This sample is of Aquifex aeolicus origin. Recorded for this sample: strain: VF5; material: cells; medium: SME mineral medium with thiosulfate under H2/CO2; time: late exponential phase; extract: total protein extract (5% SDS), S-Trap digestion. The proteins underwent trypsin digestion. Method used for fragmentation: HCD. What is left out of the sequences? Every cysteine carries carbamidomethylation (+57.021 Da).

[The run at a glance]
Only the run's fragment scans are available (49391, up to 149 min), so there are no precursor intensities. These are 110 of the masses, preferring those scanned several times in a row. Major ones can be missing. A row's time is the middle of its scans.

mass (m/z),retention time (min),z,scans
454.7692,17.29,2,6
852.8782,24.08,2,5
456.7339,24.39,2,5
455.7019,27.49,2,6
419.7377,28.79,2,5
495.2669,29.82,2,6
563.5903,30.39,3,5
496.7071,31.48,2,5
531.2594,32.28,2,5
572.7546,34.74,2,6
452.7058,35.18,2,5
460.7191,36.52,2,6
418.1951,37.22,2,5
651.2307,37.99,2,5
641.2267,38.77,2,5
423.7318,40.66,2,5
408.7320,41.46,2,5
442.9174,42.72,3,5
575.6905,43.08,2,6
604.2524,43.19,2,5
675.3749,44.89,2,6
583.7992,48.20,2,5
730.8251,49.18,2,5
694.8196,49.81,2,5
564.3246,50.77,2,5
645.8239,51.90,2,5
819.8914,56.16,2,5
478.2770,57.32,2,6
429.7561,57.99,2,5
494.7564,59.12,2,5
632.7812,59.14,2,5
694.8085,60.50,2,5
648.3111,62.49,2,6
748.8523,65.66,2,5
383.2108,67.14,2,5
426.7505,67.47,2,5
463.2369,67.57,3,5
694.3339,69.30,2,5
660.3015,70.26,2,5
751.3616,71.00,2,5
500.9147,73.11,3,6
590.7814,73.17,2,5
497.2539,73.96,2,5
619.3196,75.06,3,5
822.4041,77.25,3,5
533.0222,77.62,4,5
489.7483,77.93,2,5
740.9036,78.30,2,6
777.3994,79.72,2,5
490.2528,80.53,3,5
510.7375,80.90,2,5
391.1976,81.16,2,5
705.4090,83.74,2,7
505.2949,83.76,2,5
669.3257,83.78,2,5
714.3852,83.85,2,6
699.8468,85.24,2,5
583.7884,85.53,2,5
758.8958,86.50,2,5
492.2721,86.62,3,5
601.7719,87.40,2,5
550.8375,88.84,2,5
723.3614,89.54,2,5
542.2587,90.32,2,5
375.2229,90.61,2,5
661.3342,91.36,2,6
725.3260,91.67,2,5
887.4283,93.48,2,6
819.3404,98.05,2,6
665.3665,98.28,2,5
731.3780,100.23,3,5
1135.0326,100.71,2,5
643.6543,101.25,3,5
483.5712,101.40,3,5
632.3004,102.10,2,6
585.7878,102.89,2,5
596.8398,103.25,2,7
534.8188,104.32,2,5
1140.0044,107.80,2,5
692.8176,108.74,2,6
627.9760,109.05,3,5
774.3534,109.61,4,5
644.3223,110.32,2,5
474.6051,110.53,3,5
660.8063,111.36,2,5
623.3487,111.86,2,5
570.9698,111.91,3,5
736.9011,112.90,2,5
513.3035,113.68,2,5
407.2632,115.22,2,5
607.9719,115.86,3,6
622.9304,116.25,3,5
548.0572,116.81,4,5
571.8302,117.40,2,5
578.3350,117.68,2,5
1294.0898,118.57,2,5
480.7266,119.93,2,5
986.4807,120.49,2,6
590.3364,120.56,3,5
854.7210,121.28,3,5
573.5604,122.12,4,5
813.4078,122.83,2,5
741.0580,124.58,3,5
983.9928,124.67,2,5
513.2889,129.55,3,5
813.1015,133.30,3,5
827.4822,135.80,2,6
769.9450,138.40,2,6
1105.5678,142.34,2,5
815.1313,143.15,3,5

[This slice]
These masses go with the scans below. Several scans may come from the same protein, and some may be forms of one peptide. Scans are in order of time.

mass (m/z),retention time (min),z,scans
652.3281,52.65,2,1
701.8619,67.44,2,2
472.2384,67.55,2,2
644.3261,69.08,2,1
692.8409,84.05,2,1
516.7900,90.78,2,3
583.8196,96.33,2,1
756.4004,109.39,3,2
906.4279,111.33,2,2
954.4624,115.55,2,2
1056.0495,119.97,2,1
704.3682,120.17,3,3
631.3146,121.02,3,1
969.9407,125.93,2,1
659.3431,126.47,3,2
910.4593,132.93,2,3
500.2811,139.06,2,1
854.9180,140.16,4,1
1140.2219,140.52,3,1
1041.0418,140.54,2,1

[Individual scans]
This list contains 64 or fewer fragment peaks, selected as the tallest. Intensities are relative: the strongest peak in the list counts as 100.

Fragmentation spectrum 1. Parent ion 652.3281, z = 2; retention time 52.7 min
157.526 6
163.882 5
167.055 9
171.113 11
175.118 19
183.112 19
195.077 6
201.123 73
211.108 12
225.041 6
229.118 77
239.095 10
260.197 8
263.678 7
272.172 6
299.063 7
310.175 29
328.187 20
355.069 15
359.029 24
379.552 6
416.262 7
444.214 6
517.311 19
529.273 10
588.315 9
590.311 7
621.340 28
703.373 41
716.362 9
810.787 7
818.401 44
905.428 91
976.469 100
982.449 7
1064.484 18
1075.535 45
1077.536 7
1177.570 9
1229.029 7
Interpreted peaks:
* 175.118 = y1 +R
* 416.262 = y3 +LQ
* 517.311 = y4 +T
* 703.373 = y6 +GE
* 818.401 = y7 +D
* 905.428 = y8 +S
* 976.469 = y9 +A
* 1075.535 = y10 +V
* 229.118 = b2 +EV
* 328.187 = b3 +V
* 444.214 = y8-H2O++
* 529.273 = y10-H2O++
* 211.108 = b2-H2O
* 310.175 = b3-H2O
* 201.123 = a2
* 171.113 = internal VA
Candidate: EVVASDGETLQR
How sure: 0.99
Source protein: TldD protein (tldD, O67819)

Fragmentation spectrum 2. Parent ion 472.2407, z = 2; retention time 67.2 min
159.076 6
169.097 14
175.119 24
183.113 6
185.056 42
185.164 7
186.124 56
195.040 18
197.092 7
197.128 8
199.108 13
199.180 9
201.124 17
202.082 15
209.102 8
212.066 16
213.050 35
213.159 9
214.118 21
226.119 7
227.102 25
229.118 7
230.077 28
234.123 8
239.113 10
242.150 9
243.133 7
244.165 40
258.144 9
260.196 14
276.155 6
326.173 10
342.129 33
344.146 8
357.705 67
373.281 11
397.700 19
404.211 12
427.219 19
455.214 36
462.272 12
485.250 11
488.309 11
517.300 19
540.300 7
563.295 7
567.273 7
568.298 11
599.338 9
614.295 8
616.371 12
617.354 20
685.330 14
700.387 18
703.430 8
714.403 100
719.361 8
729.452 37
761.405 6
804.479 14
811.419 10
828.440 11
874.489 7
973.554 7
Interpreted peaks:
* 260.196 = y2 +IK
* 373.281 = y3 +I
* 488.309 = y4 +D
* 617.354 = y5 +E
* 714.403 = y6 +P
* 357.705 = y6++
* 828.440 = y7 +N
* 230.077 = b2 +DN
* 599.338 = y5-H2O
* 811.419 = y7-NH3
* 212.066 = b2-H2O
* 213.050 = b2-NH3
* 202.082 = a2
* 342.129 = internal PED
* 455.214 = internal PEDI
* 568.298 = internal PEDII
Candidate: DNPEDIIK
How sure: 0.99
Source protein: TldD protein (tldD, O67819)

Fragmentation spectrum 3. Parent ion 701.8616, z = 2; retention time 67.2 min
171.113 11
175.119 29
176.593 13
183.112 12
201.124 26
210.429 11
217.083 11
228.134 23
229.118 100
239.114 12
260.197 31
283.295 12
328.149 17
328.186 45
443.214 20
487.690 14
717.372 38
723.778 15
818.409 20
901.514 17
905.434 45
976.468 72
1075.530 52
Relative to scan 1, this peptide measures about 99.07 Da heavier. Shared peaks include scan 1's y1, y7, y8, y9 and y10. Shifted by that mass: that scan's b2 to 328.186 (b3 here).
Interpreted peaks:
* 175.119 = y1 +R
* 818.409 = y7
* 905.434 = y8 +S
* 976.468 = y9 +A
* 1075.530 = y10 +V
* 229.118 = b2 +VE
* 328.186 = b3 +V
* 201.124 = a2
* 171.113 = internal VA
Candidate: VEVVASDGETLQR
How sure: 0.99
Source protein: TldD protein (tldD, O67819)

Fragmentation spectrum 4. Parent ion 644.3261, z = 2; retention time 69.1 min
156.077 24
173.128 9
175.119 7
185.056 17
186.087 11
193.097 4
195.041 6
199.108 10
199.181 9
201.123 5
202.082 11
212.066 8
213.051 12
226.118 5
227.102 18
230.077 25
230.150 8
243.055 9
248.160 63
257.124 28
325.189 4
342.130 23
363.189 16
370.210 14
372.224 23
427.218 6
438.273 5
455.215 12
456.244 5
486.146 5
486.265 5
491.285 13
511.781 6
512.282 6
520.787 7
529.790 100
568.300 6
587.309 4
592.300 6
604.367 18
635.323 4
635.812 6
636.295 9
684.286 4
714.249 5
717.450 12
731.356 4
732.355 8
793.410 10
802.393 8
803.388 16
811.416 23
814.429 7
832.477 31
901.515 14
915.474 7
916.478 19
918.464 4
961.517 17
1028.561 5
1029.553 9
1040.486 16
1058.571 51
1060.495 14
Relative to scan 2, the neutral mass is about 344.17 Da heavier. Recurring here: scan 2's b2. Moved by the same mass: scan 2's y2 to 604.367 (y5 here), y3 to 717.450 (y6 here), y4 to 832.477 (y7 here), y5 to 961.517 (y8 here), y6 to 1058.571 (y9 here).
Interpreted peaks:
* 248.160 = y2 +TK
* 363.189 = y3 +D
* 491.285 = y4 +K
* 604.367 = y5 +I
* 717.450 = y6 +I
* 832.477 = y7 +D
* 961.517 = y8 +E
* 1058.571 = y9 +P
* 529.790 = y9++
* 230.077 = b2 +DN
* 684.286 = b6
* 1040.486 = b9 +IKD
* 230.150 = y2-H2O
* 520.787 = y9-H2O++
* 212.066 = b2-H2O
* 213.051 = b2-NH3
* 202.082 = a2
* 635.323 = precursor-H2O++
* 635.812 = precursor-NH3++
* 199.108 = internal PE-CO
* 227.102 = internal PE
* 342.130 = internal PED
* 455.215 = internal PEDI
* 568.300 = internal PEDII
Candidate: DNPEDIIKDTK
How sure: 0.99
Source protein: TldD protein (tldD, O67819)

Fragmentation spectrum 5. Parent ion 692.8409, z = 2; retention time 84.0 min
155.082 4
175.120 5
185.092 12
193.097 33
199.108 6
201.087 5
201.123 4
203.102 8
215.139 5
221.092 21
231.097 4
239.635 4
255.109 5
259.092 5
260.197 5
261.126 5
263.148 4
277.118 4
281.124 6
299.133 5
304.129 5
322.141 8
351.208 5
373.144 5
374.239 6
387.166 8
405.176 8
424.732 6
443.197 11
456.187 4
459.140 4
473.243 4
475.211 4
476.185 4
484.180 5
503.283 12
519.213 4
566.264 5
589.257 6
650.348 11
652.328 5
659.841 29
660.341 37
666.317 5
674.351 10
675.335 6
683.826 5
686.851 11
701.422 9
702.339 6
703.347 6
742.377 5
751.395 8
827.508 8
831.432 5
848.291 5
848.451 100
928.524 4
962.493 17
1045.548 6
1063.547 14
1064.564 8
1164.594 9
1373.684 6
Interpreted peaks:
* 260.197 = y2 +LK
* 374.239 = y3 +N
* 503.283 = y4 +E
* 650.348 = y5 +F
* 751.395 = y6 +T
* 848.451 = y7 +P
* 424.732 = y7++
* 962.493 = y8 +N
* 1063.547 = y9 +T
* 1164.594 = y10 +T
* 221.092 = b2 +GY
* 322.141 = b3 +T
* 831.432 = y7-NH3
* 473.243 = y8-NH3++
* 1045.548 = y9-H2O
* 304.129 = b3-H2O
* 405.176 = b4-H2O
* 519.213 = b5-H2O
* 193.097 = a2
* 683.826 = precursor-H2O++
* 185.092 = internal TT-H2O
* 199.108 = internal PT
* 203.102 = internal TT
* 277.118 = internal FE
* 589.257 = internal PTFEN
Candidate: GYTTNPTFENLK
How sure: 0.99
Source protein: TldD protein (tldD, O67819)

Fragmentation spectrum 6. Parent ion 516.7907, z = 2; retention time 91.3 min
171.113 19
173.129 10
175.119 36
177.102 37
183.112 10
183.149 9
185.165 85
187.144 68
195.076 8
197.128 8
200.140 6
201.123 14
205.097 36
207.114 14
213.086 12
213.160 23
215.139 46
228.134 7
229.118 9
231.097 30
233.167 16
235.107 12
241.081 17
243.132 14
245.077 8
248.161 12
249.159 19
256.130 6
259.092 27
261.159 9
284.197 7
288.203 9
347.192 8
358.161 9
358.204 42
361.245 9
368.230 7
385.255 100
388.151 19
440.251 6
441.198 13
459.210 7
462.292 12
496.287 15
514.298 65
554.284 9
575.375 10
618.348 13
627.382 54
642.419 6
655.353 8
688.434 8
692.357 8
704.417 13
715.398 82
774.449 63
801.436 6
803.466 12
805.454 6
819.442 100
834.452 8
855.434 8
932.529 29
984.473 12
Interpreted peaks:
* 692.357 = y6
* 805.454 = y7 +L
* 228.134 = b2 +QV
* 200.140 = a2
Candidate: QVLAVLM(ox)DK
How sure: 0.85
Source protein: TldD protein (tldD, O67819)
Further peaks fit a co-eluting peptide: VLDELTLTK, 2+, precursor 516.30. Ions: b2 213.160, y2 248.161, y3 361.245, y4 462.292, y5 575.375, y6 704.417, y7 819.442, y8 932.529

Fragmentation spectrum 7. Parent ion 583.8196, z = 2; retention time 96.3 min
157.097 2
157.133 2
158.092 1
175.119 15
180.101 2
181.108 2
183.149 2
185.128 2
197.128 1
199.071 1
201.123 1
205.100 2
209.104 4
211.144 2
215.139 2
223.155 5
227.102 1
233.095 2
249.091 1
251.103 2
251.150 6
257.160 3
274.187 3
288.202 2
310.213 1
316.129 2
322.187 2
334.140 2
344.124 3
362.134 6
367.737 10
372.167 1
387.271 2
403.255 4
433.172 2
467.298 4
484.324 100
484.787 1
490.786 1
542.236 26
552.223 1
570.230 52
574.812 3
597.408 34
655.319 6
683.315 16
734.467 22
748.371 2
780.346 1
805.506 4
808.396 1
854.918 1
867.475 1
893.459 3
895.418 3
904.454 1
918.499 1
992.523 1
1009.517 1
Interpreted peaks:
* 175.119 = y1 +R
* 274.187 = y2 +V
* 387.271 = y3 +I
* 484.324 = y4 +P
* 597.408 = y5 +I
* 734.467 = y6 +H
* 367.737 = y6++
* 805.506 = y7 +A
* 403.255 = y7++
* 484.787 = y8++ +Y
* 199.071 = b2 +(pyro)-QS
* 362.134 = b3 +Y
* 433.172 = b4 +A
* 570.230 = b5 +H
* 683.315 = b6 +I
* 893.459 = b8 +PI
* 992.523 = b9 +V
* 158.092 = y1-NH3
* 257.160 = y2-NH3
* 467.298 = y4-NH3
* 344.124 = b3-H2O
* 552.223 = b5-H2O
* 334.140 = a3
* 542.236 = a5
* 655.319 = a6
* 574.812 = precursor-H2O++
* 181.108 = internal AH-CO
* 183.149 = internal IP-CO
* 209.104 = internal AH
* 211.144 = internal IP
* 223.155 = internal HI-CO
* 251.103 = internal SY
* 251.150 = internal HI
* 310.213 = internal PIV
* 322.187 = internal AHI
* 372.167 = internal YAH
Candidate: (pyro)-QSYAHIPIVR
How sure: 0.99
Source protein: TldD protein (tldD, O67819)

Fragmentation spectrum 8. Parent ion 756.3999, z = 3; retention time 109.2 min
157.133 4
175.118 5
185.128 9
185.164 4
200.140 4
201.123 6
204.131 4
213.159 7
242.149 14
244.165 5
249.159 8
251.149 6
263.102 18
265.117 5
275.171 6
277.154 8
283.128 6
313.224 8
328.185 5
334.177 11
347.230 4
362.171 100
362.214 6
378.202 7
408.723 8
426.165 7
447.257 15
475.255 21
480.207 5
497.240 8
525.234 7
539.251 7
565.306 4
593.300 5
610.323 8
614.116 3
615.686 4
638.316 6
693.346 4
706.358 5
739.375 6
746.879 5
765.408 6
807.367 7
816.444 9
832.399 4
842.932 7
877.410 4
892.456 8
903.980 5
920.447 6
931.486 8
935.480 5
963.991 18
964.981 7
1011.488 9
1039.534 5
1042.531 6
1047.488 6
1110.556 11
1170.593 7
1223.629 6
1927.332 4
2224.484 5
Interpreted peaks:
* 347.230 = y3 +SLK
* 816.444 = y7
* 408.723 = y7++
* 931.486 = y8 +D
* 1011.488 = b8
* 1110.556 = b9 +V
* 1223.629 = b10 +L
* 497.240 = b8-H2O++
Candidate: RYIQGYTEVLIDPDKESLK
How sure: 0.90
Source protein: TldD protein (tldD, O67819)

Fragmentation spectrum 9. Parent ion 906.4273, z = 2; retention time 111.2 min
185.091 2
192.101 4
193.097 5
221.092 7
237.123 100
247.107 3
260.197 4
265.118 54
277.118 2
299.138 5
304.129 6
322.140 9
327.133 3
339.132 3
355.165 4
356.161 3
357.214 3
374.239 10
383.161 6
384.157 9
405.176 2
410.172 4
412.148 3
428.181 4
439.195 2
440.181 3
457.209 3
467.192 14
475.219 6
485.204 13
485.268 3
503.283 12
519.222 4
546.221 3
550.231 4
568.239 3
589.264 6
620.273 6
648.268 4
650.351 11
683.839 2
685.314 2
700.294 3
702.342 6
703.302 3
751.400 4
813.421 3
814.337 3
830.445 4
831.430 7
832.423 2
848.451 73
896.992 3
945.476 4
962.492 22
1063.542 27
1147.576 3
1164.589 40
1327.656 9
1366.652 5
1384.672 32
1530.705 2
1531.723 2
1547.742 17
Relative to scan 5, this peptide measures about 427.17 Da heavier. Recurring here: scan 5's y3, y4, y5, y6, y7, y8, y9 and y10. Shifted by that mass: scan 5's b2 to 648.268 (b5 here).
Interpreted peaks:
* 260.197 = y2 +LK
* 374.239 = y3 +N
* 503.283 = y4 +E
* 650.351 = y5 +F
* 751.400 = y6 +T
* 848.451 = y7 +P
* 962.492 = y8 +N
* 1063.542 = y9 +T
* 1164.589 = y10 +T
* 1327.656 = y11 +Y
* 1384.672 = y12 +G
* 1547.742 = y13 +Y
* 265.118 = b2 +TY
* 428.181 = b3 +Y
* 485.204 = b4 +G
* 648.268 = b5 +Y
* 357.214 = y3-NH3
* 485.268 = y4-H2O
* 830.445 = y7-H2O
* 831.430 = y7-NH3
* 945.476 = y8-NH3
* 1147.576 = y10-NH3
* 1366.652 = y12-H2O
* 683.839 = y12-H2O++
* 1530.705 = y13-NH3
* 247.107 = b2-H2O
* 410.172 = b3-H2O
* 467.192 = b4-H2O
* 237.123 = a2
* 457.209 = a4
* 620.273 = a5
* 193.097 = internal YG-CO
* 221.092 = internal YG
* 277.118 = internal FE
* 299.138 = internal YY-CO
* 304.129 = internal GYT-H2O
* 322.140 = internal GYT
* 327.133 = internal YY
* 384.157 = internal YYG
* 475.219 = internal PTFE
* 589.264 = internal PTFEN
* 702.342 = internal PTFENL
Candidate: TYYGYTTNPTFENLK
How sure: 0.99
Source protein: TldD protein (tldD, O67819)

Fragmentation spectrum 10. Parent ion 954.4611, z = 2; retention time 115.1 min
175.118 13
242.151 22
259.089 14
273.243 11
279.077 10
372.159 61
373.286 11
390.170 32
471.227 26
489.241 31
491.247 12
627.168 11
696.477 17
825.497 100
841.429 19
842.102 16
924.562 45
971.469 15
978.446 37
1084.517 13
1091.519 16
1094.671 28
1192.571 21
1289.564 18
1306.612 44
Interpreted peaks:
* 491.247 = y4
* 978.446 = y9
* 1091.519 = y10 +L
* 1192.571 = y11 +T
* 1306.612 = y12 +N
* 390.170 = b3 +EIM(ox)
* 489.241 = b4 +V
* 372.159 = b3-H2O
* 471.227 = b4-H2O
Candidate: EIM(ox)VINTLGETAEDTQK
How sure: 0.90
Source protein: TldD protein (tldD, O67819)

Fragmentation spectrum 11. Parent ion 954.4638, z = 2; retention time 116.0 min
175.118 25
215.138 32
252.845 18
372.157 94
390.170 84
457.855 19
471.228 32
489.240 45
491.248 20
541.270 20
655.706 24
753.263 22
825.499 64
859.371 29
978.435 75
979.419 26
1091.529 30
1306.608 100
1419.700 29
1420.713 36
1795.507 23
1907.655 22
The same precursor as scan 10. The peaks in common include that scan's b3, b4, y4, y9, y10 and y12.
Interpreted peaks:
* 491.248 = y4
* 978.435 = y9
* 1091.529 = y10 +L
* 1306.608 = y12 +NT
* 1419.700 = y13 +I
* 390.170 = b3 +EIM(ox)
* 489.240 = b4 +V
* 372.157 = b3-H2O
* 471.228 = b4-H2O
* 215.138 = a2
* 1420.713 = y13 M+1
Candidate: EIM(ox)VINTLGETAEDTQK
How sure: 0.90
Source protein: TldD protein (tldD, O67819)

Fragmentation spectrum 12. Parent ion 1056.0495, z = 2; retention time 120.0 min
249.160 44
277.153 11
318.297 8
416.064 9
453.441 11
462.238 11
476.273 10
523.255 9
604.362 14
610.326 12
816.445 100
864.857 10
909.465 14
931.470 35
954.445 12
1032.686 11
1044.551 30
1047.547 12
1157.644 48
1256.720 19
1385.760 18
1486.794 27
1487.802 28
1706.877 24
Compared with scan 8, the neutral mass is about 156.09 Da lighter. Shared peaks include that scan's y7 and y8. Shifted by that mass: scan 8's b9 to 954.445 (b8 here).
Interpreted peaks:
* 476.273 = y4
* 604.362 = y5 +K
* 816.445 = y7 +PD
* 931.470 = y8 +D
* 1044.551 = y9 +I
* 1157.644 = y10 +L
* 1256.720 = y11 +V
* 1385.760 = y12 +E
* 1486.794 = y13 +T
* 1706.877 = y15 +GY
* 277.153 = b2 +YI
* 462.238 = b4 +QG
* 954.445 = b8
* 909.465 = y16-NH3++
* 249.160 = a2
* 1047.547 = precursor-NH3++
* 1487.802 = y13 M+1
Candidate: YIQGYTEVLIDPDKESLK
How sure: 0.99
Source protein: TldD protein (tldD, O67819)

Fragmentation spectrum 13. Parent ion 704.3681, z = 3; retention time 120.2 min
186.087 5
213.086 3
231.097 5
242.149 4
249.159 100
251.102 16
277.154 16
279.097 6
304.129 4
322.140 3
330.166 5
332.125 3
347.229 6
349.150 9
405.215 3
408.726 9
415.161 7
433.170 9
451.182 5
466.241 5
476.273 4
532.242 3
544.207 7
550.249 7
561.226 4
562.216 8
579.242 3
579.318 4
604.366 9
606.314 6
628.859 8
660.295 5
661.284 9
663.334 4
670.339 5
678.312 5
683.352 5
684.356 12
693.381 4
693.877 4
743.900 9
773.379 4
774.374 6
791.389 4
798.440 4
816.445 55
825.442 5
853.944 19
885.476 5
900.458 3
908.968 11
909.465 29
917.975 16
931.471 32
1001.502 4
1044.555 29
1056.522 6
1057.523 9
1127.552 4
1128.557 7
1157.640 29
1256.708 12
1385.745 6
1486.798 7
The same neutral mass as scan 12, at another charge and at about the same time. Recurring here: scan 12's y5, y7, y8, y9, y10, y11, y12 and y13.
Interpreted peaks:
* 347.229 = y3 +SLK
* 476.273 = y4 +E
* 604.366 = y5 +K
* 816.445 = y7 +PD
* 408.726 = y7++
* 931.471 = y8 +D
* 466.241 = y8++
* 1044.555 = y9 +I
* 1157.640 = y10 +L
* 579.318 = y10++
* 1256.708 = y11 +V
* 628.859 = y11++
* 1385.745 = y12 +E
* 693.381 = y12++
* 1486.798 = y13 +T
* 743.900 = y13++
* 853.944 = y15++ +GY
* 917.975 = y16++ +Q
* 277.154 = b2 +YI
* 405.215 = b3 +Q
* 798.440 = y7-H2O
* 908.968 = y16-H2O++
* 909.465 = y16-NH3++
* 249.159 = a2
* 186.087 = internal QG
* 213.086 = internal DP
* 231.097 = internal TE
* 242.149 = internal IQ
* 304.129 = internal GYT-H2O
* 322.140 = internal GYT
* 330.166 = internal TEV
* 349.150 = internal QGY
* 451.182 = internal GYTE
* 670.339 = internal PDKESL
* 693.877 = y12++ M+1
Candidate: YIQGYTEVLIDPDKESLK
How sure: 0.99
Source protein: TldD protein (tldD, O67819)

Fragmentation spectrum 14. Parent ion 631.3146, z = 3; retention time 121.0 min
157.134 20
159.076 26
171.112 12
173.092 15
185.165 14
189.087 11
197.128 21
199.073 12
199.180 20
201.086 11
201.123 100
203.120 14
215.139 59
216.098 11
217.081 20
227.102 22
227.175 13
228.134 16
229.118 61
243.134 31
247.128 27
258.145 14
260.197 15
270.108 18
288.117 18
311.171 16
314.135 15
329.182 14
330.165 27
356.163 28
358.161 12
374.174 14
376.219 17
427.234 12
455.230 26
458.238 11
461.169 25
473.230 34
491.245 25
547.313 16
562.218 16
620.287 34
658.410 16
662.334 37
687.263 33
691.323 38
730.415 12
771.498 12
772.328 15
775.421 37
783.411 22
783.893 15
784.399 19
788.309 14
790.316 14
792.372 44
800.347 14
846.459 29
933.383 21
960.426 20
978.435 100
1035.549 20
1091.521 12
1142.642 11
Relative to scan 10, this peptide measures about 15.99 Da lighter. Shared peaks include scan 10's y4, y9 and y10. Moved by the same mass: scan 10's b3 to 374.174.
Interpreted peaks:
* 376.219 = y3 +TQK
* 491.245 = y4 +D
* 620.287 = y5 +E
* 691.323 = y6 +A
* 792.372 = y7 +T
* 978.435 = y9 +GE
* 1091.521 = y10 +L
* 243.134 = b2 +EI
* 374.174 = b3 +M
* 258.145 = y2-NH3
* 473.230 = y4-H2O
* 960.426 = y9-H2O
* 356.163 = b3-H2O
* 455.230 = b4-H2O
* 783.411 = b7-H2O
* 215.139 = a2
* 270.108 = internal GET-H2O
* 288.117 = internal GET
* 311.171 = internal INT-H2O
* 329.182 = internal INT
Candidate: EIMVINTLGETAEDTQK
How sure: 0.99
Source protein: TldD protein (tldD, O67819)

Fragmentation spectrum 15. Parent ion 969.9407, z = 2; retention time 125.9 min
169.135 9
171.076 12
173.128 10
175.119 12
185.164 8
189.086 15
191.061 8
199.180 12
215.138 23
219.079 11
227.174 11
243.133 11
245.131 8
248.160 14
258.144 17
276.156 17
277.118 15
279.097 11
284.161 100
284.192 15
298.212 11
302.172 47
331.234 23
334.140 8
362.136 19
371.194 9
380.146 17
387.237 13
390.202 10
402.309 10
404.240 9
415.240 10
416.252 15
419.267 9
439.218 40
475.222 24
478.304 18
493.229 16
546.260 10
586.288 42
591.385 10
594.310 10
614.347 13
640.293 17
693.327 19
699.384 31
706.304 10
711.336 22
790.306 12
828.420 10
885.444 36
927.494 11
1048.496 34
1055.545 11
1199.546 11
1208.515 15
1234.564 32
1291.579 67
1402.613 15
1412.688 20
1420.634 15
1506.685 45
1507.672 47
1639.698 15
Interpreted peaks:
* 276.156 = y2 +EK
* 439.218 = y3 +Y
* 586.288 = y4 +F
* 699.384 = y5 +I
* 828.420 = y6 +E
* 885.444 = y7 +G
* 1048.496 = y8 +Y
* 1234.564 = y10 +GE
* 1291.579 = y11 +G
* 1506.685 = y13 +SQ
* 189.086 = b2 +ST
* 302.172 = b3 +L
* 258.144 = y2-H2O
* 1402.613 = y12-NH3
* 171.076 = b2-H2O
* 284.161 = b3-H2O
* 215.138 = internal TL
* 219.079 = internal MS
* 243.133 = internal EI
* 245.131 = internal LM
* 390.202 = internal EIF
Candidate: STLMSQGGEYGEIFYEK
How sure: 0.99
Source protein: TldD protein (tldD, O67819)

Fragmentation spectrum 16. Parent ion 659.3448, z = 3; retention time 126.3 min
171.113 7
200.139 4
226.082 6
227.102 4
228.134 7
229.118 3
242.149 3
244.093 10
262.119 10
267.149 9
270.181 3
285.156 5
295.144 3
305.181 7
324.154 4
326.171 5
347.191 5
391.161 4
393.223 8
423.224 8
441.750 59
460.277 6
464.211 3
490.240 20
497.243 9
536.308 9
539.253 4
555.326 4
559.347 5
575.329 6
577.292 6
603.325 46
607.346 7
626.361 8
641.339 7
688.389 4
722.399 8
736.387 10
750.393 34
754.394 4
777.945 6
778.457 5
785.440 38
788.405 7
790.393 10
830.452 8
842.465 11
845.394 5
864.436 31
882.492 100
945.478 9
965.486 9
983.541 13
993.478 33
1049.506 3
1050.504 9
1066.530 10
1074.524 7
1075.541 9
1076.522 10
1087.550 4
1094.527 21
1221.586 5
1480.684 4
Interpreted peaks:
* 347.191 = y3 +AEK
* 460.277 = y4 +I
* 559.347 = y5 +V
* 688.389 = y6 +E
* 785.440 = y7 +P
* 393.223 = y7++
* 882.492 = y8 +P
* 441.750 = y8++
* 983.541 = y9 +T
* 490.240 = b4
* 603.325 = b5 +I
* 750.393 = b6 +F
* 864.436 = b7 +N
* 993.478 = b8 +E
* 497.243 = b8++
* 1094.527 = b9 +T
* 1076.522 = b9-H2O
* 539.253 = b9-NH3++
* 575.329 = a5
* 722.399 = a6
* 965.486 = a8
* 1066.530 = a9
* 226.082 = internal NE-H2O
* 227.102 = internal PE
* 229.118 = internal EV
* 244.093 = internal NE
* 262.119 = internal FN
* 324.154 = internal PPE
* 326.171 = internal PEV
* 391.161 = internal FNE
* 423.224 = internal PPEV
* 536.308 = internal PPEVI
* 607.346 = internal PPEVIA
Candidate: RGFEIFNETPPEVIAEK
How sure: 0.99
Source protein: TldD protein (tldD, O67819)
Further peaks fit a co-eluting peptide: LGVQVEEFEDGFAIHGTK, 3+, precursor 659.33. Ions: b2 171.113, b3 270.181, y3 305.181, y5 555.326, y6 626.361, y8 830.452, y9 945.478, y10 1074.524, y11 1221.586

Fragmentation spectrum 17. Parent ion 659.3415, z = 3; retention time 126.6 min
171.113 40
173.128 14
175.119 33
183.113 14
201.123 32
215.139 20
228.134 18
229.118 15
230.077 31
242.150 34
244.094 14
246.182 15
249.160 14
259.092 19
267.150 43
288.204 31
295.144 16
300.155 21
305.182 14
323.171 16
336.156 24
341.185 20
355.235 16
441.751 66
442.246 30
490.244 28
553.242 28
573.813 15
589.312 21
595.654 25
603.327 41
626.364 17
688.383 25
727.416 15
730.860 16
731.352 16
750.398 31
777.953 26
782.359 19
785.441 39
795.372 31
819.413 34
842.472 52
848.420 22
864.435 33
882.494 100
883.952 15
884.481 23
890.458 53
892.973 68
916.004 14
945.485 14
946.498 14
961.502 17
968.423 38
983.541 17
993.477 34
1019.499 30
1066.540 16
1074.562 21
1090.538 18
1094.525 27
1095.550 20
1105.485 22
Same precursor as scan 16 and at about the same time. Shared peaks include scan 16's b7, b8, b9, y6, y7, y8, y8++ and y9.
Interpreted peaks:
* 688.383 = y6
* 785.441 = y7 +P
* 882.494 = y8 +P
* 441.751 = y8++
* 983.541 = y9 +T
* 490.244 = b4
* 603.327 = b5 +I
* 750.398 = b6 +F
* 864.435 = b7 +N
* 993.477 = b8 +E
* 1094.525 = b9 +T
* 1095.550 = y10-NH3
Candidate: RGFEIFNETPPEVIAEK
How sure: 0.99
Source protein: TldD protein (tldD, O67819)

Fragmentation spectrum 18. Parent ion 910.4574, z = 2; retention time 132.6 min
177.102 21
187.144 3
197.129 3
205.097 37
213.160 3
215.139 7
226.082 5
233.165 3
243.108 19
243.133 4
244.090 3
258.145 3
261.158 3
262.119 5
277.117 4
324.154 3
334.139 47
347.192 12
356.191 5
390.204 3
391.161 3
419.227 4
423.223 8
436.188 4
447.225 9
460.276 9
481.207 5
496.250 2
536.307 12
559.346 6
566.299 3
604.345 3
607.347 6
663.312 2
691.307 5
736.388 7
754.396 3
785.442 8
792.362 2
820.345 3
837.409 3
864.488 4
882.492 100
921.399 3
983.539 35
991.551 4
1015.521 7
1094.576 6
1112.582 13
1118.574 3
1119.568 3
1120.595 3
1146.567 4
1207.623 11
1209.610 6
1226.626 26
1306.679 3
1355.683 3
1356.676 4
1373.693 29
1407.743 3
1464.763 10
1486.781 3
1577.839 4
Relative to scan 17, the neutral mass is about 156.10 Da lighter. Shared peaks include that scan's y7, y8 and y9. Shifted by that mass: that scan's b4 to 334.139 (b3 here), b5 to 447.225 (b4 here).
Interpreted peaks:
* 347.192 = y3 +AEK
* 460.276 = y4 +I
* 559.346 = y5 +V
* 785.442 = y7 +PE
* 882.492 = y8 +P
* 983.539 = y9 +T
* 1112.582 = y10 +E
* 1226.626 = y11 +N
* 1373.693 = y12 +F
* 1486.781 = y13 +I
* 205.097 = b2 +GF
* 334.139 = b3 +E
* 447.225 = b4 +I
* 258.145 = y2-H2O
* 864.488 = y8-H2O
* 1094.576 = y10-H2O
* 1209.610 = y11-NH3
* 1355.683 = y12-H2O
* 1356.676 = y12-NH3
* 691.307 = b6-NH3
* 820.345 = b7-NH3
* 921.399 = b8-NH3
* 177.102 = a2
* 419.227 = a4
* 213.160 = internal VI
* 215.139 = internal EI-CO
* 226.082 = internal NE-H2O
* 233.165 = internal IF-CO
* 243.133 = internal EI
* 244.090 = internal NE
* 261.158 = internal IF
* 262.119 = internal FN
* 277.117 = internal FE
* 324.154 = internal PPE
* 390.204 = internal FEI
* 391.161 = internal FNE
* 423.223 = internal PPEV
* 536.307 = internal PPEVI
* 607.347 = internal PPEVIA
Candidate: GFEIFNETPPEVIAEK
How sure: 0.99
Source protein: TldD protein (tldD, O67819)

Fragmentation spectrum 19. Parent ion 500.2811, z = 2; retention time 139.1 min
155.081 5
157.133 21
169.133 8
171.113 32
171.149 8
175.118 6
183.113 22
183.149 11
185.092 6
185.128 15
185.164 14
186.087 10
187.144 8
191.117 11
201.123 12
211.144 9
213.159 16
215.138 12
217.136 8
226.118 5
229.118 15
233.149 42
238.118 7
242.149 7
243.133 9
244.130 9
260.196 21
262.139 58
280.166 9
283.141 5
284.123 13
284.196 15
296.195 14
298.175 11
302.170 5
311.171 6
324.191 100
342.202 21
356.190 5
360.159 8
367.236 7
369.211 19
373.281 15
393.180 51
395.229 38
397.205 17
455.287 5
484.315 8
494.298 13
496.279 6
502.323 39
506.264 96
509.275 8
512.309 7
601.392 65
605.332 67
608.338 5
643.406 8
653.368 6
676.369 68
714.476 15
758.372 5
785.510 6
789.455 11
Interpreted peaks:
* 262.139 = y2 +DK
* 393.180 = y3 +M
* 506.264 = y4 +L
* 605.332 = y5 +V
* 676.369 = y6 +A
* 789.455 = y7 +L
* 324.191 = b3 +(pyro)-QVL
* 395.229 = b4 +A
* 494.298 = b5 +V
* 244.130 = y2-H2O
* 183.113 = a2
* 296.195 = a3
* 367.236 = a4
* 157.133 = internal LA-CO
* 171.113 = internal AV
* 185.128 = internal LA
* 185.164 = internal VL-CO
* 213.159 = internal VL
* 284.196 = internal VLA
* 360.159 = internal LMD
Candidate: (pyro)-QVLAVLMDK
How sure: 0.99
Source protein: TldD protein (tldD, O67819)

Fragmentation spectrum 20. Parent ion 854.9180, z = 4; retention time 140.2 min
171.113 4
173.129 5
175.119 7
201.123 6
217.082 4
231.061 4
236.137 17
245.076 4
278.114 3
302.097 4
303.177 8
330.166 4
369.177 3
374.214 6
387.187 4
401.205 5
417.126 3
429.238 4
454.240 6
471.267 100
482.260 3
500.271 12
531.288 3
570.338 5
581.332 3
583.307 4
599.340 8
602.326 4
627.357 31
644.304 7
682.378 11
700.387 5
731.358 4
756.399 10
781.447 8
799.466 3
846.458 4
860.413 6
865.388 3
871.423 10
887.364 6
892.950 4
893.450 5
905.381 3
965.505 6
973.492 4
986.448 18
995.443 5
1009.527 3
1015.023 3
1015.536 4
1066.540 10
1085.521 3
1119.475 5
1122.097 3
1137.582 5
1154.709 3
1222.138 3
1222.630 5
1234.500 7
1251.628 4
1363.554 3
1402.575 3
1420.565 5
Interpreted peaks:
* 175.119 = y1 +R
* 303.177 = y2 +Q
* 374.214 = y3 +A
* 471.267 = y4 +P
* 236.137 = y4++
* 570.338 = y5 +V
* 627.357 = y6 +G
* 756.399 = y7 +E
* 871.423 = y8 +D
* 986.448 = y9 +D
* 1085.521 = y10 +V
* 865.388 = y16++
* 995.443 = y18++ +PY
* 171.113 = b2 +VA
* 387.187 = b4 +SE
* 500.271 = b5 +L
* 599.340 = b6 +V
* 700.387 = b7 +T
* 454.240 = y4-NH3
* 369.177 = b4-H2O
* 482.260 = b5-H2O
* 581.332 = b6-H2O
* 682.378 = b7-H2O
* 781.447 = b8-H2O
* 173.129 = internal VT-CO
* 201.123 = internal VT
* 217.082 = internal SE
* 231.061 = internal DD
* 245.076 = internal DE
* 302.097 = internal DDA
* 330.166 = internal SEL
* 401.205 = internal ASEL
* 417.126 = internal DDEG
Candidate: VASELVTVIDDATLPYHN(deam)GSFTVDDEGVPAQR
How sure: 0.90
Source protein: TldD protein (tldD, O67819)

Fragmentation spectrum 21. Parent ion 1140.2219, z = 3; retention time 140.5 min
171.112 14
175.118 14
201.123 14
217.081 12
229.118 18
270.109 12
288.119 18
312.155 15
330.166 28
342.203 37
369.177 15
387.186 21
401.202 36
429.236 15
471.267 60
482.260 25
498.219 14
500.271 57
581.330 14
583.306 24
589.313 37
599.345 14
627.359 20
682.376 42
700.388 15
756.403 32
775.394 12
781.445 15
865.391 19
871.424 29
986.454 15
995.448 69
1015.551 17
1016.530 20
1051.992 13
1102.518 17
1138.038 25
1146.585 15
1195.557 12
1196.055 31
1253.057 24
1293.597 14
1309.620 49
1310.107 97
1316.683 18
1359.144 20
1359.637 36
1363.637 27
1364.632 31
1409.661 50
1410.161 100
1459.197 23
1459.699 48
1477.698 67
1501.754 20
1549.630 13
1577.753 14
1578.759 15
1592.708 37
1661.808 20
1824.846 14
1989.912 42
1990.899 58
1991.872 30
Interpreted peaks:
* 175.118 = y1 +R
* 471.267 = y4 +PAQ
* 627.359 = y6 +GV
* 756.403 = y7 +E
* 871.424 = y8 +D
* 986.454 = y9 +D
* 1477.698 = y14
* 1592.708 = y15 +N(deam)
* 865.391 = y16++ +H
* 1989.912 = y18 +PY
* 995.448 = y18++
* 1051.992 = y19++ +L
* 1102.518 = y20++ +T
* 1138.038 = y21++ +A
* 1195.557 = y22++ +D
* 1253.057 = y23++ +D
* 1309.620 = y24++ +I
* 1359.144 = y25++ +V
* 1409.661 = y26++ +T
* 1459.197 = y27++ +V
* 171.112 = b2 +VA
* 387.186 = b4 +SE
* 500.271 = b5 +L
* 599.345 = b6 +V
* 700.388 = b7 +T
* 1459.699 = y14-H2O
* 369.177 = b4-H2O
* 482.260 = b5-H2O
* 581.330 = b6-H2O
* 682.376 = b7-H2O
* 781.445 = b8-H2O
* 201.123 = internal VT
* 217.081 = internal SE
* 229.118 = internal ID
* 270.109 = internal ASE-H2O
* 288.119 = internal ASE
* 312.155 = internal SEL-H2O
* 330.166 = internal SEL
* 342.203 = internal ELV
* 401.202 = internal ASEL
* 429.236 = internal SELV
* 1196.055 = y22++ M+1
* 1359.637 = y25++ M+1
* 1410.161 = y26++ M+1
* 1990.899 = y18 M+1
Candidate: VASELVTVIDDATLPYHN(deam)GSFTVDDEGVPAQR at M+2
How sure: 0.90
Source protein: TldD protein (tldD, O67819)

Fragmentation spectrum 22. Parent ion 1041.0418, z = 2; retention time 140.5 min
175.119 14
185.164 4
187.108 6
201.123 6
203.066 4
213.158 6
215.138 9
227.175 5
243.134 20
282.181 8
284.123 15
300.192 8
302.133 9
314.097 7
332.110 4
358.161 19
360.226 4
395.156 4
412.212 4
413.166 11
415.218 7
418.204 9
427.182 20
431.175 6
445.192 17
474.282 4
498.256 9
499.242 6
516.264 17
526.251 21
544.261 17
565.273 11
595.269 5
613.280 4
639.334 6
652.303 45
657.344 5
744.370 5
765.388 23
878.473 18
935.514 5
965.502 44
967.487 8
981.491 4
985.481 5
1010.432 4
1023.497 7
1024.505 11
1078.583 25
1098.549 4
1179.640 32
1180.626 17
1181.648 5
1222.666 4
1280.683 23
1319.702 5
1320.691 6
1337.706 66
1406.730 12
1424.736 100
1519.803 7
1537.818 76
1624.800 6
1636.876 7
Interpreted peaks:
* 175.119 = y1 +R
* 418.204 = y3 +NE
* 565.273 = y4 +F
* 652.303 = y5 +S
* 765.388 = y6 +L
* 878.473 = y7 +L
* 965.502 = y8 +S
* 1078.583 = y9 +L
* 1179.640 = y10 +T
* 1280.683 = y11 +T
* 1337.706 = y12 +G
* 1424.736 = y13 +S
* 1537.818 = y14 +L
* 1636.876 = y15 +V
* 243.134 = b2 +LE
* 358.161 = b3 +D
* 445.192 = b4 +S
* 544.261 = b5 +V
* 657.344 = b6 +L
* 744.370 = b7 +S
* 1319.702 = y12-H2O
* 1406.730 = y13-H2O
* 1519.803 = y14-H2O
* 427.182 = b4-H2O
* 526.251 = b5-H2O
* 639.334 = b6-H2O
* 985.481 = b10-H2O
* 215.138 = a2
* 516.264 = a5
* 185.164 = internal VL-CO
* 187.108 = internal SV
* 201.123 = internal LS
* 203.066 = internal DS
* 213.158 = internal VL
* 227.175 = internal LL
* 282.181 = internal SVL-H2O
* 284.123 = internal DSV-H2O
* 300.192 = internal SVL
* 302.133 = internal DSV
* 314.097 = internal EDS-H2O
* 332.110 = internal EDS
* 415.218 = internal DSVL
* 431.175 = internal EDSV
Candidate: LEDSVLSGTTLSLLSFNER
How sure: 0.99
Source protein: PPM-type phosphatase domain-containing protein (aq_575, O66843)

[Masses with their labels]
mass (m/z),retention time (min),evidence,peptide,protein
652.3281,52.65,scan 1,EVVASDGETLQR,tldD
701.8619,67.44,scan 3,VEVVASDGETLQR,tldD
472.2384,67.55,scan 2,DNPEDIIK,tldD
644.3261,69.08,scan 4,DNPEDIIKDTK,tldD
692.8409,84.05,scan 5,GYTTNPTFENLK,tldD
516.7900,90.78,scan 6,QVLAVLM(ox)DK,tldD
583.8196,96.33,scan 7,(pyro)-QSYAHIPIVR,tldD
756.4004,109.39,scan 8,RYIQGYTEVLIDPDKESLK,tldD
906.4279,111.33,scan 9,TYYGYTTNPTFENLK,tldD
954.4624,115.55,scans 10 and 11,EIM(ox)VINTLGETAEDTQK,tldD
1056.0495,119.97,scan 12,YIQGYTEVLIDPDKESLK,tldD
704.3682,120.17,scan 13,YIQGYTEVLIDPDKESLK,tldD
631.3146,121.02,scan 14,EIMVINTLGETAEDTQK,tldD
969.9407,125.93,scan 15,STLMSQGGEYGEIFYEK,tldD
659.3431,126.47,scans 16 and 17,RGFEIFNETPPEVIAEK,tldD
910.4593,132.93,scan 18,GFEIFNETPPEVIAEK,tldD
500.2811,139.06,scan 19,(pyro)-QVLAVLMDK,tldD
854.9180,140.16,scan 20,VASELVTVIDDATLPYHN(deam)GSFTVDDEGVPAQR,tldD
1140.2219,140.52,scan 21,VASELVTVIDDATLPYHN(deam)GSFTVDDEGVPAQR at M+2,tldD
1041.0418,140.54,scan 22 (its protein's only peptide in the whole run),LEDSVLSGTTLSLLSFNER,PPM-type phosphatase domain-containing protein (O66843) (rests on one peptide)

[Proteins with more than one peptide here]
- Scans 1, 2, 3, 4, 5, 6, 7, 8, 9, 10, 11, 12, 13, 14, 15, 16, 17, 18, 19, 20 and 21: 15 peptides of TldD protein (tldD, O67819). These scans cover residues 11-27, 61-75, 95-113, 135-143, 146-162, 168-180, 189-205, 265-296, 329-338 and 349-359 of its 404 residues.